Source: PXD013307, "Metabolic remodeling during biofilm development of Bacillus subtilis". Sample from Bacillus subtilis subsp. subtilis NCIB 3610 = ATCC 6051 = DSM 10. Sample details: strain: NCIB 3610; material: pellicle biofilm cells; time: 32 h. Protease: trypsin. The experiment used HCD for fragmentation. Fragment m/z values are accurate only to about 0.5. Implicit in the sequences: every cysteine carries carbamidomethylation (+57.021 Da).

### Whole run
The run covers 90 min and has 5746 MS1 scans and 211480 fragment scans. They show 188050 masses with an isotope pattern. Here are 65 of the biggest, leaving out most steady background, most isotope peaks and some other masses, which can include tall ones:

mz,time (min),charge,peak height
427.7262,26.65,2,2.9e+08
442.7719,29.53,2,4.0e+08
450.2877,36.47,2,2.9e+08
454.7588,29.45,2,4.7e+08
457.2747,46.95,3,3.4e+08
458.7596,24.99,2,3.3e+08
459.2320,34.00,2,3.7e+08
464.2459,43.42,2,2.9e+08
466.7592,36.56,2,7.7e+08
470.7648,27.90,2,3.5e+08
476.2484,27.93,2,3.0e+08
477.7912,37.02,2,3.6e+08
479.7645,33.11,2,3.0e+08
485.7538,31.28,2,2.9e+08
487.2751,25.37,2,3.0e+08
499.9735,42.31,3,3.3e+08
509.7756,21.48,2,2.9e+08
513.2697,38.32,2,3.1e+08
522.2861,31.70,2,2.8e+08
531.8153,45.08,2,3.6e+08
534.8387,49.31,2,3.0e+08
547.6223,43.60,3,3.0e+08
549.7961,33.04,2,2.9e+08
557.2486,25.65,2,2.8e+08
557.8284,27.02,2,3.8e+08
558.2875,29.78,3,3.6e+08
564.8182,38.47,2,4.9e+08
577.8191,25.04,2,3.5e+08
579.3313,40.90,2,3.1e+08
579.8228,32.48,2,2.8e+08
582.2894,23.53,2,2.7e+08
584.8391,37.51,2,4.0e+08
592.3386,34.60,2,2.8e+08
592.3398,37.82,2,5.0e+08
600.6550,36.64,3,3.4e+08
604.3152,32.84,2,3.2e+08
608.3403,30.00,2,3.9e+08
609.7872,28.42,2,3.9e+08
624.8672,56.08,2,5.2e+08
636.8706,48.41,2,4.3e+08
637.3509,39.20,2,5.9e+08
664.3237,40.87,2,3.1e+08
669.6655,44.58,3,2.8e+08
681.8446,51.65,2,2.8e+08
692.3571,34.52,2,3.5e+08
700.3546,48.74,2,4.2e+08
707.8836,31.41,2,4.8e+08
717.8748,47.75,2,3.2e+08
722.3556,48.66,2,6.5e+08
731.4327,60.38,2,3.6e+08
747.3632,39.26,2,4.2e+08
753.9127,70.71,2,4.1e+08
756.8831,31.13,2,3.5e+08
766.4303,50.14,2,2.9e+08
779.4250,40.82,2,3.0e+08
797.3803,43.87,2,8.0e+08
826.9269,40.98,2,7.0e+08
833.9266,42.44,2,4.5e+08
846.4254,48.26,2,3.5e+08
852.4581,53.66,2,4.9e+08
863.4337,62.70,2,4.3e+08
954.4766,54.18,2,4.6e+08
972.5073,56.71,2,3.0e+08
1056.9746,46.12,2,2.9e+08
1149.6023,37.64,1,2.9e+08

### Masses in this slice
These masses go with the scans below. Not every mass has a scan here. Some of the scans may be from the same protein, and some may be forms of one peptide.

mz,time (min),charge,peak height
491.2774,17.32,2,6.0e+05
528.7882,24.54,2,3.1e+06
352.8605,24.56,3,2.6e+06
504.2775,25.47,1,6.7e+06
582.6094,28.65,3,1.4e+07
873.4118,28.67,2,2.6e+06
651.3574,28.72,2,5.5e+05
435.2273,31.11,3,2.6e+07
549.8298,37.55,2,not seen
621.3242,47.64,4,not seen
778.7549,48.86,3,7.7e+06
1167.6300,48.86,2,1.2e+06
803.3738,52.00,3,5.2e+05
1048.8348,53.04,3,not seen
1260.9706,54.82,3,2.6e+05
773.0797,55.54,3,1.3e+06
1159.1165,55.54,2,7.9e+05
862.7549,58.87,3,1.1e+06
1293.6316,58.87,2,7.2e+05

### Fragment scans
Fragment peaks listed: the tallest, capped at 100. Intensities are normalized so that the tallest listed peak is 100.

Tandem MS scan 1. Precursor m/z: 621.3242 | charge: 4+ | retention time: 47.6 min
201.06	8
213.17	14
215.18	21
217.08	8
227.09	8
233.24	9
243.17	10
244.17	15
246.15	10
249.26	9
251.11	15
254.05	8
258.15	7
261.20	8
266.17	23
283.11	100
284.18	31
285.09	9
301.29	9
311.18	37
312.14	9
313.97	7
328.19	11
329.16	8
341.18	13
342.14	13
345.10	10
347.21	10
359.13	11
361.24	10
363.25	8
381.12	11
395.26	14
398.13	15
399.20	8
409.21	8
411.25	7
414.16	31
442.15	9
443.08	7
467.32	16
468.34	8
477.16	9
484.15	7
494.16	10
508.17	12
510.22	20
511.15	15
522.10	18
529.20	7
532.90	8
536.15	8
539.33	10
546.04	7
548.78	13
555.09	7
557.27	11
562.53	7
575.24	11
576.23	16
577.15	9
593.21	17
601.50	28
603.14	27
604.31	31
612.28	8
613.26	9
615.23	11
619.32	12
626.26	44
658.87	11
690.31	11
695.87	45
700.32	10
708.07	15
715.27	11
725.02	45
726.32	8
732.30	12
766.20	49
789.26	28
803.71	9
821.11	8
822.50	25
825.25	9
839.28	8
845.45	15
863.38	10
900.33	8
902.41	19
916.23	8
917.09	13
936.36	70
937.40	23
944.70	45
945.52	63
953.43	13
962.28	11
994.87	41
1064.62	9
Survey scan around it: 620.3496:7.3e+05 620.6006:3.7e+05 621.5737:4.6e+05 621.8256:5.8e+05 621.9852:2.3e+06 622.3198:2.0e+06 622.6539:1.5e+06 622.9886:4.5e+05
Sequence: FYSPVGGMITIDHKPITDYSLK
Estimated confidence: 99%
Annotation:
mz,ion
283.11,a2
311.18,b2
347.21,y3
398.13,b3
510.22,y4
532.90,y9++
576.23,b5-H2O
658.87,y11++
695.87,y19+++
715.27,y12++
725.02,y20+++
726.32,y6
766.20,y13++
822.50,y14++ or b15++
839.28,b8 or y7
936.36,y8
937.40,y8 isotope
944.70,y17++
994.87,y18++
1064.62,y9

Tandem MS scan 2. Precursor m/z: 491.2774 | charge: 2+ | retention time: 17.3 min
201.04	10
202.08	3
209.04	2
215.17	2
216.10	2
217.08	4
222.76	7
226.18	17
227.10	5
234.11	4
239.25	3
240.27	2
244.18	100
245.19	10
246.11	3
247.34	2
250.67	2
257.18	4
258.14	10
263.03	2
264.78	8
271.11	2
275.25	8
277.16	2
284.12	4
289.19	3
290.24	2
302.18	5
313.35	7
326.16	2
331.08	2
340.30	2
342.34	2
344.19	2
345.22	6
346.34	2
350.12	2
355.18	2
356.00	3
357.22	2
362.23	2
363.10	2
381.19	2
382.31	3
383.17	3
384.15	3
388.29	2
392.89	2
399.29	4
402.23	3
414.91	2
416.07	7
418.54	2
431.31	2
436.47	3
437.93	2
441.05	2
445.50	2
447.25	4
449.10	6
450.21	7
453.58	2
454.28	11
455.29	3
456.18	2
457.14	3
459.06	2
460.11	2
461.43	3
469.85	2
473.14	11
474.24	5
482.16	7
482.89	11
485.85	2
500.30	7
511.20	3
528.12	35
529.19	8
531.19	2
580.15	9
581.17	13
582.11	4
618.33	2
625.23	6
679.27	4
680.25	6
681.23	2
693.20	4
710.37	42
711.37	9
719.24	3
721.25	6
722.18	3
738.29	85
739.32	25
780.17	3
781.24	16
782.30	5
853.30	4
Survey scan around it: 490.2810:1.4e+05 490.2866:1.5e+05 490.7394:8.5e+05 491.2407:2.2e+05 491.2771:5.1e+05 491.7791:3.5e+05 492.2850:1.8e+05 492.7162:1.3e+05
Sequence: RNQEPLPK
Estimated confidence: 99%
Annotation:
mz,ion
226.18,y2-H2O
244.18,y2
271.11,b2
357.22,y3
454.28,y4
455.29,y4 isotope
511.20,b4-NH3
528.12,b4
529.19,b4 isotope
625.23,b5
710.37,a6
711.37,y6
738.29,b6
739.32,b6 isotope

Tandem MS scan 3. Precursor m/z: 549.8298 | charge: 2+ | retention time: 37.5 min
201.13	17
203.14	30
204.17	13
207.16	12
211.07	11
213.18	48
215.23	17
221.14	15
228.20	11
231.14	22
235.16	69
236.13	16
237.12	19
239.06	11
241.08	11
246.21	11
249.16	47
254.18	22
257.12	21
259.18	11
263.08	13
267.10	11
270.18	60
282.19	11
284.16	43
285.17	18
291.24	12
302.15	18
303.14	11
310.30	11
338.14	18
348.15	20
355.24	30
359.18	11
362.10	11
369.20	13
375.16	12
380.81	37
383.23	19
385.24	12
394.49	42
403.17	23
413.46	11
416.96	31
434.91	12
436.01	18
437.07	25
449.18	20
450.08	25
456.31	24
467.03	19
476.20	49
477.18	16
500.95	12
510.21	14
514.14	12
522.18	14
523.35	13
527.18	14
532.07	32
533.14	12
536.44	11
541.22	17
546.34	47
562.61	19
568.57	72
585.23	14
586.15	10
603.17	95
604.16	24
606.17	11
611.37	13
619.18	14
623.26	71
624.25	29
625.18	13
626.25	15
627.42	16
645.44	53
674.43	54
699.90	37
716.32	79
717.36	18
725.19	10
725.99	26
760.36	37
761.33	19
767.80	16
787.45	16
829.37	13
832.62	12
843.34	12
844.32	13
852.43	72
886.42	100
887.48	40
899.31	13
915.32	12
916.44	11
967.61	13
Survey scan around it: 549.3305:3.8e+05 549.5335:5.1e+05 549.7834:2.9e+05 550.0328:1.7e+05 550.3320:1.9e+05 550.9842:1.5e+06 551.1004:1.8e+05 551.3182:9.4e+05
Sequence: VIGLLGPTGSGK
Estimated confidence: 99%
Annotation:
mz,ion
213.18,b2
270.18,b3
291.24,y3
348.15,y4
355.24,a4
383.23,b4
449.18,y5
546.34,y6
603.17,y7
604.16,y7 isotope
716.32,y8
717.36,y8 isotope
829.37,y9
886.42,y10
887.48,y10 isotope

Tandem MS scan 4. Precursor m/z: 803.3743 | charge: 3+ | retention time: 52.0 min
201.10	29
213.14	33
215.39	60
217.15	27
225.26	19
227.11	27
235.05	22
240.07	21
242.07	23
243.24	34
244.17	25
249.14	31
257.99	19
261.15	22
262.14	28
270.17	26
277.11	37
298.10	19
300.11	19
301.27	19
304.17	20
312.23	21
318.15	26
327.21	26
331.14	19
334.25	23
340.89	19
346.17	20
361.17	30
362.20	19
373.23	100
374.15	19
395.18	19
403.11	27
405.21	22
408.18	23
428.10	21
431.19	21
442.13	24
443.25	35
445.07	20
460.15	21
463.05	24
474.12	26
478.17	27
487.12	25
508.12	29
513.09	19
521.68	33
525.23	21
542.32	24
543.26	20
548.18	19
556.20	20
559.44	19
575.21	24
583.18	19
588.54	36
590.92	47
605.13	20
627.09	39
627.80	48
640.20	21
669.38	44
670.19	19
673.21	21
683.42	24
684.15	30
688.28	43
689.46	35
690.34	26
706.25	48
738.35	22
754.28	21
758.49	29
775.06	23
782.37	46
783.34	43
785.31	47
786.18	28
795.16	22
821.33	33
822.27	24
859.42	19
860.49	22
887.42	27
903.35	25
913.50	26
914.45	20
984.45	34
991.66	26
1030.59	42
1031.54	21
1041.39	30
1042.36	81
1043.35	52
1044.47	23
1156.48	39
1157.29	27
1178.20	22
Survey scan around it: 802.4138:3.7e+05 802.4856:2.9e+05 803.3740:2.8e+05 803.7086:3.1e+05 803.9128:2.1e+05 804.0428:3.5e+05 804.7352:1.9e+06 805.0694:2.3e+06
Sequence: AQAHNFIMELPDGYDTMLGER
Estimated confidence: 99%
Annotation:
mz,ion
243.24,a3
304.17,y2
361.17,y3
408.18,b4
474.12,y4
521.68,b9++ or y9++
627.09,b11++ or y11++
669.38,b6
670.19,b6 isotope
706.25,y6
782.37,b7
821.33,y7
913.50,b8
984.45,y8
1041.39,y9
1042.36,b9
1043.35,b9 isotope
1156.48,y10
1157.29,y10 isotope

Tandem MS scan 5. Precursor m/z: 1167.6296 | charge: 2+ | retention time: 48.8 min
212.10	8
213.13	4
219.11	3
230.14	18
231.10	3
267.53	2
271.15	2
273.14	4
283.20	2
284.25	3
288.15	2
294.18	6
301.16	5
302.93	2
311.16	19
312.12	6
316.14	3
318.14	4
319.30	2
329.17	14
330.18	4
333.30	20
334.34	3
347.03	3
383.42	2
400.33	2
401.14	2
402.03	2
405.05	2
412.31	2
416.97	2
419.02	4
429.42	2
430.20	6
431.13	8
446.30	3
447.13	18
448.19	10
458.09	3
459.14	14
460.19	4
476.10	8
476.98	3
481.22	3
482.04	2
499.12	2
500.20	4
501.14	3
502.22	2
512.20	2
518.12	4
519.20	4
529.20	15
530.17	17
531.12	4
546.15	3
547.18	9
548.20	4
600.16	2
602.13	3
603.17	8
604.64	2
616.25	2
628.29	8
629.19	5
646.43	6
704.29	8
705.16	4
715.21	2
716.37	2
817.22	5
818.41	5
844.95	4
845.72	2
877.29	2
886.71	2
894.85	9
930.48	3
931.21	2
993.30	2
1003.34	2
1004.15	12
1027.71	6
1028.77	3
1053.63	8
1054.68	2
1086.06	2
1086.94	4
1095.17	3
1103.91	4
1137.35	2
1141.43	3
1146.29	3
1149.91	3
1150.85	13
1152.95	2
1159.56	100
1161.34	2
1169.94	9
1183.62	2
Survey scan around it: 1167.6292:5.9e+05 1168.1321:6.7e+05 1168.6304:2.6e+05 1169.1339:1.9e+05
Sequence: QTVFAVSTSETRPILTGVNWK
Estimated confidence: 99%
Annotation:
mz,ion
212.10,b2-H2O
230.14,b2
301.16,a3
311.16,b3-H2O
316.14,y2-NH3
329.17,b3
333.30,y2
430.20,y3-NH3
447.13,y3
459.14,b4-NH3
460.19,b4-NH3 isotope
476.10,b4
476.98,b4 isotope
519.20,a5
529.20,b5-H2O or y4-NH3
530.17,b5-NH3
531.12,b5-NH3 isotope
546.15,y4
547.18,b5
548.20,b5 isotope
603.17,y5
628.29,b6-H2O
646.43,b6
704.29,y6
705.16,y6 isotope
894.85,y16++ or b17++
930.48,y8
1027.71,y9
1028.77,y9 isotope
1159.56,precursor-NH3++

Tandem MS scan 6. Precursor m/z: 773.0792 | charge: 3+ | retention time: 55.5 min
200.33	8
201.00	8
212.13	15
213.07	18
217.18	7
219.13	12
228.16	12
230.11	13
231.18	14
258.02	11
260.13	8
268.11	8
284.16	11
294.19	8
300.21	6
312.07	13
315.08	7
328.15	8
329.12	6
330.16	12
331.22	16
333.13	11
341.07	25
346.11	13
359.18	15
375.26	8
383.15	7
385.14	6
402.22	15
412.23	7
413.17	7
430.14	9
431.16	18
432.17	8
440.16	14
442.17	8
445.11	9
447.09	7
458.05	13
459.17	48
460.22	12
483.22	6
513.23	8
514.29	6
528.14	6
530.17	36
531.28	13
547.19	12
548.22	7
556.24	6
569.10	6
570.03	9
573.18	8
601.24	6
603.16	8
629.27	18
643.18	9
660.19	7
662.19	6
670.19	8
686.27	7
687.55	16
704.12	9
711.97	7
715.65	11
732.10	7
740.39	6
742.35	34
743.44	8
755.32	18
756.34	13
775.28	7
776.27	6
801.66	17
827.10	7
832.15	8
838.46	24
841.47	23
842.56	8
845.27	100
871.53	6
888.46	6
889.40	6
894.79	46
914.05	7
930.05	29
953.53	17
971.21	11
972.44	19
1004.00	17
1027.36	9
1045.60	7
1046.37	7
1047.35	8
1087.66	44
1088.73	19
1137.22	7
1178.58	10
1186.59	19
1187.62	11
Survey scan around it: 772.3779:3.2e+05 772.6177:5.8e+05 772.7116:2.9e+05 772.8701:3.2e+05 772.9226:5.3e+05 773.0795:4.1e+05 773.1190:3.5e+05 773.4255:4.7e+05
Compared with scan 5, the neutral mass is about 17.03 Da lighter. The peaks in common include that scan's y2, y3 and y5. Moved by the same mass: scan 5's b2 to 213.07, b3 to 312.07, b4 to 459.17, b5 to 530.17, b6 to 629.27.
Sequence: (pyro)-QTVFAVSTSETRPILTGVNWK
Estimated confidence: 99%
Annotation:
mz,ion
213.07,b2
284.16,a3
312.07,b3
333.13,y2
430.14,y3-NH3
431.16,a4
442.17,b4-NH3
447.09,y3
459.17,b4
460.22,b4 isotope
513.23,b5-NH3
530.17,b5
531.28,b5 isotope
601.24,a6
603.16,y5
629.27,b6
643.18,y11++
686.27,y6-H2O
801.66,y14++
845.27,y15++
894.79,y16++
930.05,y17++
1004.00,y18++

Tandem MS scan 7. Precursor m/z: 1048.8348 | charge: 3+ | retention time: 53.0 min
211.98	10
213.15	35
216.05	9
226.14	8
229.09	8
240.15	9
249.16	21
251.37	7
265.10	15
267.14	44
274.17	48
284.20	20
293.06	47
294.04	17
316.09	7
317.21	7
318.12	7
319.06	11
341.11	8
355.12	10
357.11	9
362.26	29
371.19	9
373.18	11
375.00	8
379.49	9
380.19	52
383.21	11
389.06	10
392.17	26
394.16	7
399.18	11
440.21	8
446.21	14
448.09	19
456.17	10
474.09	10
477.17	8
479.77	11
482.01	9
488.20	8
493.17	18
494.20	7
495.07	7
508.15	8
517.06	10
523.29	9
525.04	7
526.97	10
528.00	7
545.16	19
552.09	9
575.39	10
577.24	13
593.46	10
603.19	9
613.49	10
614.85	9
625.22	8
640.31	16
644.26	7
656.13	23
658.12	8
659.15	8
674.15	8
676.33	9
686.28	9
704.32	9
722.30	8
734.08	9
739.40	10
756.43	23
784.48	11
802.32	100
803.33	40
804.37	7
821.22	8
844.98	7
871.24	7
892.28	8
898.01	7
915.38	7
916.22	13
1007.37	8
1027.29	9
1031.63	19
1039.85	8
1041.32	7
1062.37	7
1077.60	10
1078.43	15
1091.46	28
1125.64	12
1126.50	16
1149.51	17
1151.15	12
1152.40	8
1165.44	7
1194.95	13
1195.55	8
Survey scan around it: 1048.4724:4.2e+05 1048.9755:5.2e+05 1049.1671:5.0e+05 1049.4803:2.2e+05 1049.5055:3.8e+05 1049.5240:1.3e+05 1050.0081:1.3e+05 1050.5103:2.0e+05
Sequence: IVASDDGVSFTGSDSDISIESFIPKEEGDK
Estimated confidence: 99%
Annotation:
mz,ion
213.15,b2
284.20,b3
319.06,y3
371.19,b4
448.09,y4
575.39,y10++ or b12++
577.24,y5
658.12,b7
802.32,y7
803.33,y7 isotope
844.98,y15-H2O++
915.38,y8
1062.37,y9
1077.60,y20++
1149.51,y10 or b12
1151.15,y21++

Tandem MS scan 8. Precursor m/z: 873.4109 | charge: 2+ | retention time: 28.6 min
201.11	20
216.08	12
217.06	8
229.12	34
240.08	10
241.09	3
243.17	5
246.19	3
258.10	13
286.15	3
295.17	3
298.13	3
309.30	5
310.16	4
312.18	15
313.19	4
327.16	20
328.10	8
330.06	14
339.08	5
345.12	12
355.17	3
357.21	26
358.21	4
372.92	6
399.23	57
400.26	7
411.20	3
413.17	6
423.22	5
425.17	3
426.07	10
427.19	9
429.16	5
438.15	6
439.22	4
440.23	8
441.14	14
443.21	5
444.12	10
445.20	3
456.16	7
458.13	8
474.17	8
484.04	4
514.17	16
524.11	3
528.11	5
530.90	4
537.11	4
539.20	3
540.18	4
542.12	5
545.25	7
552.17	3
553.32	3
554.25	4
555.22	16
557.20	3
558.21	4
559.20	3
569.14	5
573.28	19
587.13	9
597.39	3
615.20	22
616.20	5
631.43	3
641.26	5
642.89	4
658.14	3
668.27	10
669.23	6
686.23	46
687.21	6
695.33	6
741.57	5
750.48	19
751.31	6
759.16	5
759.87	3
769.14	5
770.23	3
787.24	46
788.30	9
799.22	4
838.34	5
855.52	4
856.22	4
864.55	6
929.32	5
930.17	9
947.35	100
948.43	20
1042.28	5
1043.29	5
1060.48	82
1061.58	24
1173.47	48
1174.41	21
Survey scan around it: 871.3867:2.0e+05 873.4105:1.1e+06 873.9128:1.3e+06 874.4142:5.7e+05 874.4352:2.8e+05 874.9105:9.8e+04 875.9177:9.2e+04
Sequence: VEQSELLCTATDSHR
Estimated confidence: 99%
Annotation:
mz,ion
201.11,a2
229.12,b2
295.17,y2-NH3
312.18,y2
339.08,b3-H2O
357.21,b3
358.21,b3 isotope
399.23,y3
400.26,y3 isotope
426.07,b4-H2O
444.12,b4
445.20,b4 isotope
514.17,y4
545.25,a5
555.22,b5-H2O
573.28,b5
615.20,y5
616.20,y5 isotope
668.27,b6-H2O or y6-H2O
686.23,y6
687.21,y6 isotope
750.48,y13-H2O++
787.24,y7
788.30,y7 isotope
929.32,y8-H2O
947.35,y8
948.43,y8 isotope
1060.48,y9
1061.58,y9 isotope
1173.47,y10
1174.41,y10 isotope

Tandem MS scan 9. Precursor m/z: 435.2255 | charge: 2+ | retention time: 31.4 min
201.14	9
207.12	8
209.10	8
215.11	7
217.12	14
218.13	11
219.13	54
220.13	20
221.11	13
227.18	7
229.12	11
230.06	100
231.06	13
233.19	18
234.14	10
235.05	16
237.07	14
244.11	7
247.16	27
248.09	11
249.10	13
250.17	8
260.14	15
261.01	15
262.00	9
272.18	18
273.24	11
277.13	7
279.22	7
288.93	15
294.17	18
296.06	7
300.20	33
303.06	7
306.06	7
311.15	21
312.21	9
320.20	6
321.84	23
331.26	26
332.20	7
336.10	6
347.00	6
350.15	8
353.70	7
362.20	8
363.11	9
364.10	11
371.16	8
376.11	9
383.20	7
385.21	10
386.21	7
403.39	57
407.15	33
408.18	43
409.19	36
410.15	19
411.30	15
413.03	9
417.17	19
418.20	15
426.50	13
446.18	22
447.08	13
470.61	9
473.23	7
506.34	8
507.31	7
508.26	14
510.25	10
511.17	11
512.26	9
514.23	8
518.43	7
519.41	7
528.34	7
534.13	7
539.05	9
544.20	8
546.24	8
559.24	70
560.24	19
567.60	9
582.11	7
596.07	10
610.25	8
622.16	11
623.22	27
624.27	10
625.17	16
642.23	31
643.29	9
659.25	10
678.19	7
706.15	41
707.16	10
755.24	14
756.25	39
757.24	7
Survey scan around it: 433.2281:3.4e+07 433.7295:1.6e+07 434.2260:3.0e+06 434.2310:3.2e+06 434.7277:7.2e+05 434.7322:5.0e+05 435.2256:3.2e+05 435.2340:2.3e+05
Sequence: YM(ox)LDALK
Estimated confidence: 90%
Annotation:
mz,ion
260.14,y2
311.15,b2
331.26,y3
446.18,y4
539.05,b4
559.24,y5
560.24,y5 isotope
610.25,b5
706.15,y6
707.16,y6 isotope

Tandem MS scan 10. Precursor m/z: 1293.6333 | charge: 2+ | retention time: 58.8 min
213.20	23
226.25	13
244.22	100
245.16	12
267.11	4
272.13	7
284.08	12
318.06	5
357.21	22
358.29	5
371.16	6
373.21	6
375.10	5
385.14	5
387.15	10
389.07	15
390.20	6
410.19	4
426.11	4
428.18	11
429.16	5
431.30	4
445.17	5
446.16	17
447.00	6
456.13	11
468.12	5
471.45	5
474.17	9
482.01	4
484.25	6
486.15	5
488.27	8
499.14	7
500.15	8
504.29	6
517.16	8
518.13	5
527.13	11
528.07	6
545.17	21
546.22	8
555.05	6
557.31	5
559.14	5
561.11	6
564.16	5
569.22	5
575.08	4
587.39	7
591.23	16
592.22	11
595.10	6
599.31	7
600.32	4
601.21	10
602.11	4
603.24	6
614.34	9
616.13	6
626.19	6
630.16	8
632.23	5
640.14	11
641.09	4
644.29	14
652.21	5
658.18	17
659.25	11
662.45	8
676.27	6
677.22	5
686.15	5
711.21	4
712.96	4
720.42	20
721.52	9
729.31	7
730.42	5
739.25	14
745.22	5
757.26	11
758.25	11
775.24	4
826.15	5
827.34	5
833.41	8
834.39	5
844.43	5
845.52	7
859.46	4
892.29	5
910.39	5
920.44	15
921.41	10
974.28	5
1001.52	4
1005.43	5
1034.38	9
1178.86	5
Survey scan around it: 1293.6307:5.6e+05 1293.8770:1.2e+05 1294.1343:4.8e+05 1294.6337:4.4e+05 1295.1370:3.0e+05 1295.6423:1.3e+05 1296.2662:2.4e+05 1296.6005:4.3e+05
Compared with scan 7, the neutral mass is about 558.23 Da lighter. Recurring here: scan 7's b2, b3, b4 and b7. Shifted by that mass: scan 7's y7 to 244.22 (y2 here), y8 to 357.21 (y3 here), y9 to 504.29 (y4 here).
Sequence: IVASDDGVSFTGSDSDISIESFIPK
Estimated confidence: 99%
Annotation:
mz,ion
213.20,b2
244.22,y2
284.08,b3
357.21,y3
358.29,y3 isotope
371.16,b4
468.12,b5-H2O
504.29,y4
591.23,y5
601.21,b6
602.11,b6 isotope
630.16,a7
640.14,b7-H2O
641.09,b7-H2O isotope
658.18,b7
720.42,y6
721.52,y6 isotope
729.31,a8
739.25,b8-H2O
757.26,b8
833.41,y7
844.43,b9
920.44,y8
921.41,y8 isotope

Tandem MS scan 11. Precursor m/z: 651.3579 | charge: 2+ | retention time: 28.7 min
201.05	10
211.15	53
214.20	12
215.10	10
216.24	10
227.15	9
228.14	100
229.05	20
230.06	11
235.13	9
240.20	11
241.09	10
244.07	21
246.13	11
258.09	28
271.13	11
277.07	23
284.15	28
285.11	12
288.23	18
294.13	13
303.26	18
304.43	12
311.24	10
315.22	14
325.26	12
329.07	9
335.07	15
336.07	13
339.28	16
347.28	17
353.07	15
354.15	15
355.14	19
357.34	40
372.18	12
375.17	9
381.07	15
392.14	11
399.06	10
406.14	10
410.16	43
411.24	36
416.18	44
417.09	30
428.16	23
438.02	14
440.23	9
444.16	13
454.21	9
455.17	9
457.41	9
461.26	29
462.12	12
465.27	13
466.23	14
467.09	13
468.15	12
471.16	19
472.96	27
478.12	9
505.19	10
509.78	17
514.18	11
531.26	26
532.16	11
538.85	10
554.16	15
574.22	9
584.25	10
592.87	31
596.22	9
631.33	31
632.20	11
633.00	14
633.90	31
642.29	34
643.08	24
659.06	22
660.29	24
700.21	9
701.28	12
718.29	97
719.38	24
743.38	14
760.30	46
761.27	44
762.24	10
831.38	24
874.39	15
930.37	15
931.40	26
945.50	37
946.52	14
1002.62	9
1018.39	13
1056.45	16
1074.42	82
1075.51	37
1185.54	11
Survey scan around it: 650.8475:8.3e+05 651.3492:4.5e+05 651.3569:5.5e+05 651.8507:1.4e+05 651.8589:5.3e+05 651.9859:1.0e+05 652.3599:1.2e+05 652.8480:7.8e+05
Sequence: VQENISGINTVK
Estimated confidence: 99%
Annotation:
mz,ion
211.15,b2-NH3
228.14,b2
246.13,y2
329.07,a3
339.28,b3-H2O
347.28,y3
357.34,b3
416.18,y8++
454.21,b4-NH3
461.26,y4
462.12,y4 isotope
471.16,b4
574.22,y5
584.25,b5
631.33,y6
632.20,y6 isotope
642.29,precursor-H2O++
718.29,y7
719.38,y7 isotope
831.38,y8
945.50,y9
946.52,y9 isotope
1056.45,b10
1074.42,y10
1075.51,y10 isotope

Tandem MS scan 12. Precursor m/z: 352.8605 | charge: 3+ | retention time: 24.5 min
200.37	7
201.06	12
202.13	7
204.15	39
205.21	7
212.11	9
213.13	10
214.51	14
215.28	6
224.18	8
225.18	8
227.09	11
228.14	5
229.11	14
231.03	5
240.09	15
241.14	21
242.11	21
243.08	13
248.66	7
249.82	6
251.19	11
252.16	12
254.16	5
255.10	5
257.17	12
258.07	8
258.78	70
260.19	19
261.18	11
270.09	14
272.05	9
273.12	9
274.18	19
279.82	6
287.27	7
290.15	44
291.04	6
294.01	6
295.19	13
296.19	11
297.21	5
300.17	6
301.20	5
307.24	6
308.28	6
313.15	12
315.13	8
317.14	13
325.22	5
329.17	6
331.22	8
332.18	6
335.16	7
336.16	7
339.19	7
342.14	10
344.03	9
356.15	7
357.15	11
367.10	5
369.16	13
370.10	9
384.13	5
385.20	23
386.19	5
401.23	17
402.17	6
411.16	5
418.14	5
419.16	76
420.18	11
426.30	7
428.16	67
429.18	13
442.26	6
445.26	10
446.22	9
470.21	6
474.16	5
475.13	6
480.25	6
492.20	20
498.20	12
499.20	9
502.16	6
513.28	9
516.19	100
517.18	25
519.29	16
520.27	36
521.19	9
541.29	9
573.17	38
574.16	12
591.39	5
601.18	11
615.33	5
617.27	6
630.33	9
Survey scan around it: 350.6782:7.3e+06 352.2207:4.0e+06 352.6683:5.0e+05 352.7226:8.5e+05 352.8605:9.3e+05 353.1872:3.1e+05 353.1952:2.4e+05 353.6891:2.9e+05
Sequence: AKLDIPEDR
Estimated confidence: 99%
Annotation:
mz,ion
258.78,y4++
290.15,y2
313.15,b3
315.13,y5++
419.16,y3
420.18,y3 isotope
428.16,b4
516.19,y4
517.18,y4 isotope
541.29,b5

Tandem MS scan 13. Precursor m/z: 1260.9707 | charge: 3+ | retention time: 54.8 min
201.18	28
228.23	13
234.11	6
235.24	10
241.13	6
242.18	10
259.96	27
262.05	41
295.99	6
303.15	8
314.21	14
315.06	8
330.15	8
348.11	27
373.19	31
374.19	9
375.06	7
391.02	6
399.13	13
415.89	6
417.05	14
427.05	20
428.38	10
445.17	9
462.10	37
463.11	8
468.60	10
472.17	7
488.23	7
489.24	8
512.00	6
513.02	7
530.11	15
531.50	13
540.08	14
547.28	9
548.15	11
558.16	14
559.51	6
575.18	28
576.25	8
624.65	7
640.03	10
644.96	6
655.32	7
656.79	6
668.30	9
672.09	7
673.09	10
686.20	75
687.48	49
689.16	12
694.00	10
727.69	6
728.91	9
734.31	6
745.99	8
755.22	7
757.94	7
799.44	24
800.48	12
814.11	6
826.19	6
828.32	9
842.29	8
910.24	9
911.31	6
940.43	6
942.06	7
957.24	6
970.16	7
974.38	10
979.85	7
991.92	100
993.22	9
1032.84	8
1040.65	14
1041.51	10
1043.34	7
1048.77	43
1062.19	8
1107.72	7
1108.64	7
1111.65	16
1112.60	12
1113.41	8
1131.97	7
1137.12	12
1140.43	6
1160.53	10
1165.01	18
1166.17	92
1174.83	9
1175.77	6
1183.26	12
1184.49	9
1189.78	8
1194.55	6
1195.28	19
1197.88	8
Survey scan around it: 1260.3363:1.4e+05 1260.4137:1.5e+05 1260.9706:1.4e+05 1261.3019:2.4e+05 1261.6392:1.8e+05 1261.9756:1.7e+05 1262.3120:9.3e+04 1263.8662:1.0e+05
Sequence: AEFNLNGLDADEYPHLPQIEEHHAIQIPTDLLK
Estimated confidence: 99%
Annotation:
mz,ion
330.15,b3-H2O
348.11,b3
373.19,y3
374.19,y3 isotope
462.10,b4
463.11,b4 isotope
488.23,y4
558.16,b5-NH3
575.18,b5
576.25,b5 isotope
668.30,y6-H2O
686.20,y6
689.16,b6
757.94,y13++
799.44,y7
800.48,y7 isotope
842.29,b8-NH3
974.38,b9
991.92,y17++
1040.65,y9
1041.51,y9 isotope
1111.65,y10
1112.60,y10 isotope
1137.12,b30+++
1160.53,b11
1165.01,y20++
1174.83,b31+++

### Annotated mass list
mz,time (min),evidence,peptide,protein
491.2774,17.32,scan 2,RNQEPLPK,ydjO
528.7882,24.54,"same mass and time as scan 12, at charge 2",AKLDIPEDR,dnaN
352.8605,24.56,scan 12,AKLDIPEDR,dnaN
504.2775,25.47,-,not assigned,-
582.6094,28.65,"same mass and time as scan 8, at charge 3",VEQSELLCTATDSHR,dnaN
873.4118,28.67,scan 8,VEQSELLCTATDSHR,dnaN
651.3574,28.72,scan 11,VQENISGINTVK,yknU
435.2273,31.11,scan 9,YM(ox)LDALK,dnaN
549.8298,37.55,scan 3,VIGLLGPTGSGK,yknU
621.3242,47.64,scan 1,FYSPVGGMITIDHKPITDYSLK,yknU
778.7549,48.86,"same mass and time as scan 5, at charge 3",QTVFAVSTSETRPILTGVNWK,dnaN
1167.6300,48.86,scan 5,QTVFAVSTSETRPILTGVNWK,dnaN
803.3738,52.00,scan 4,AQAHNFIMELPDGYDTMLGER,yknU
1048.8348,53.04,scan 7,IVASDDGVSFTGSDSDISIESFIPKEEGDK,dnaN
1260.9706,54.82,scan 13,AEFNLNGLDADEYPHLPQIEEHHAIQIPTDLLK,dnaN
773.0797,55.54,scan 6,(pyro)-QTVFAVSTSETRPILTGVNWK,dnaN
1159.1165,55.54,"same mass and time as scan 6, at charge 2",(pyro)-QTVFAVSTSETRPILTGVNWK,dnaN
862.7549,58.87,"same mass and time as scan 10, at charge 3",IVASDDGVSFTGSDSDISIESFIPK,dnaN
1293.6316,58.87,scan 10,IVASDDGVSFTGSDSDISIESFIPK,dnaN

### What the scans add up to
- Scans 1, 3, 4 and 11: 4 peptides of Uncharacterized ABC transporter ATP-binding protein YknU (yknU, O31707). These scans cover residues 198-209, 364-375, 385-406 and 449-469 of its 585 residues.
- Scans 5, 6, 7, 8, 9, 10, 12 and 13: 7 peptides of Beta sliding clamp (dnaN, P05649). These scans cover residues 35-64, 111-143, 148-183, 189-197 and 334-340 of its 378 residues.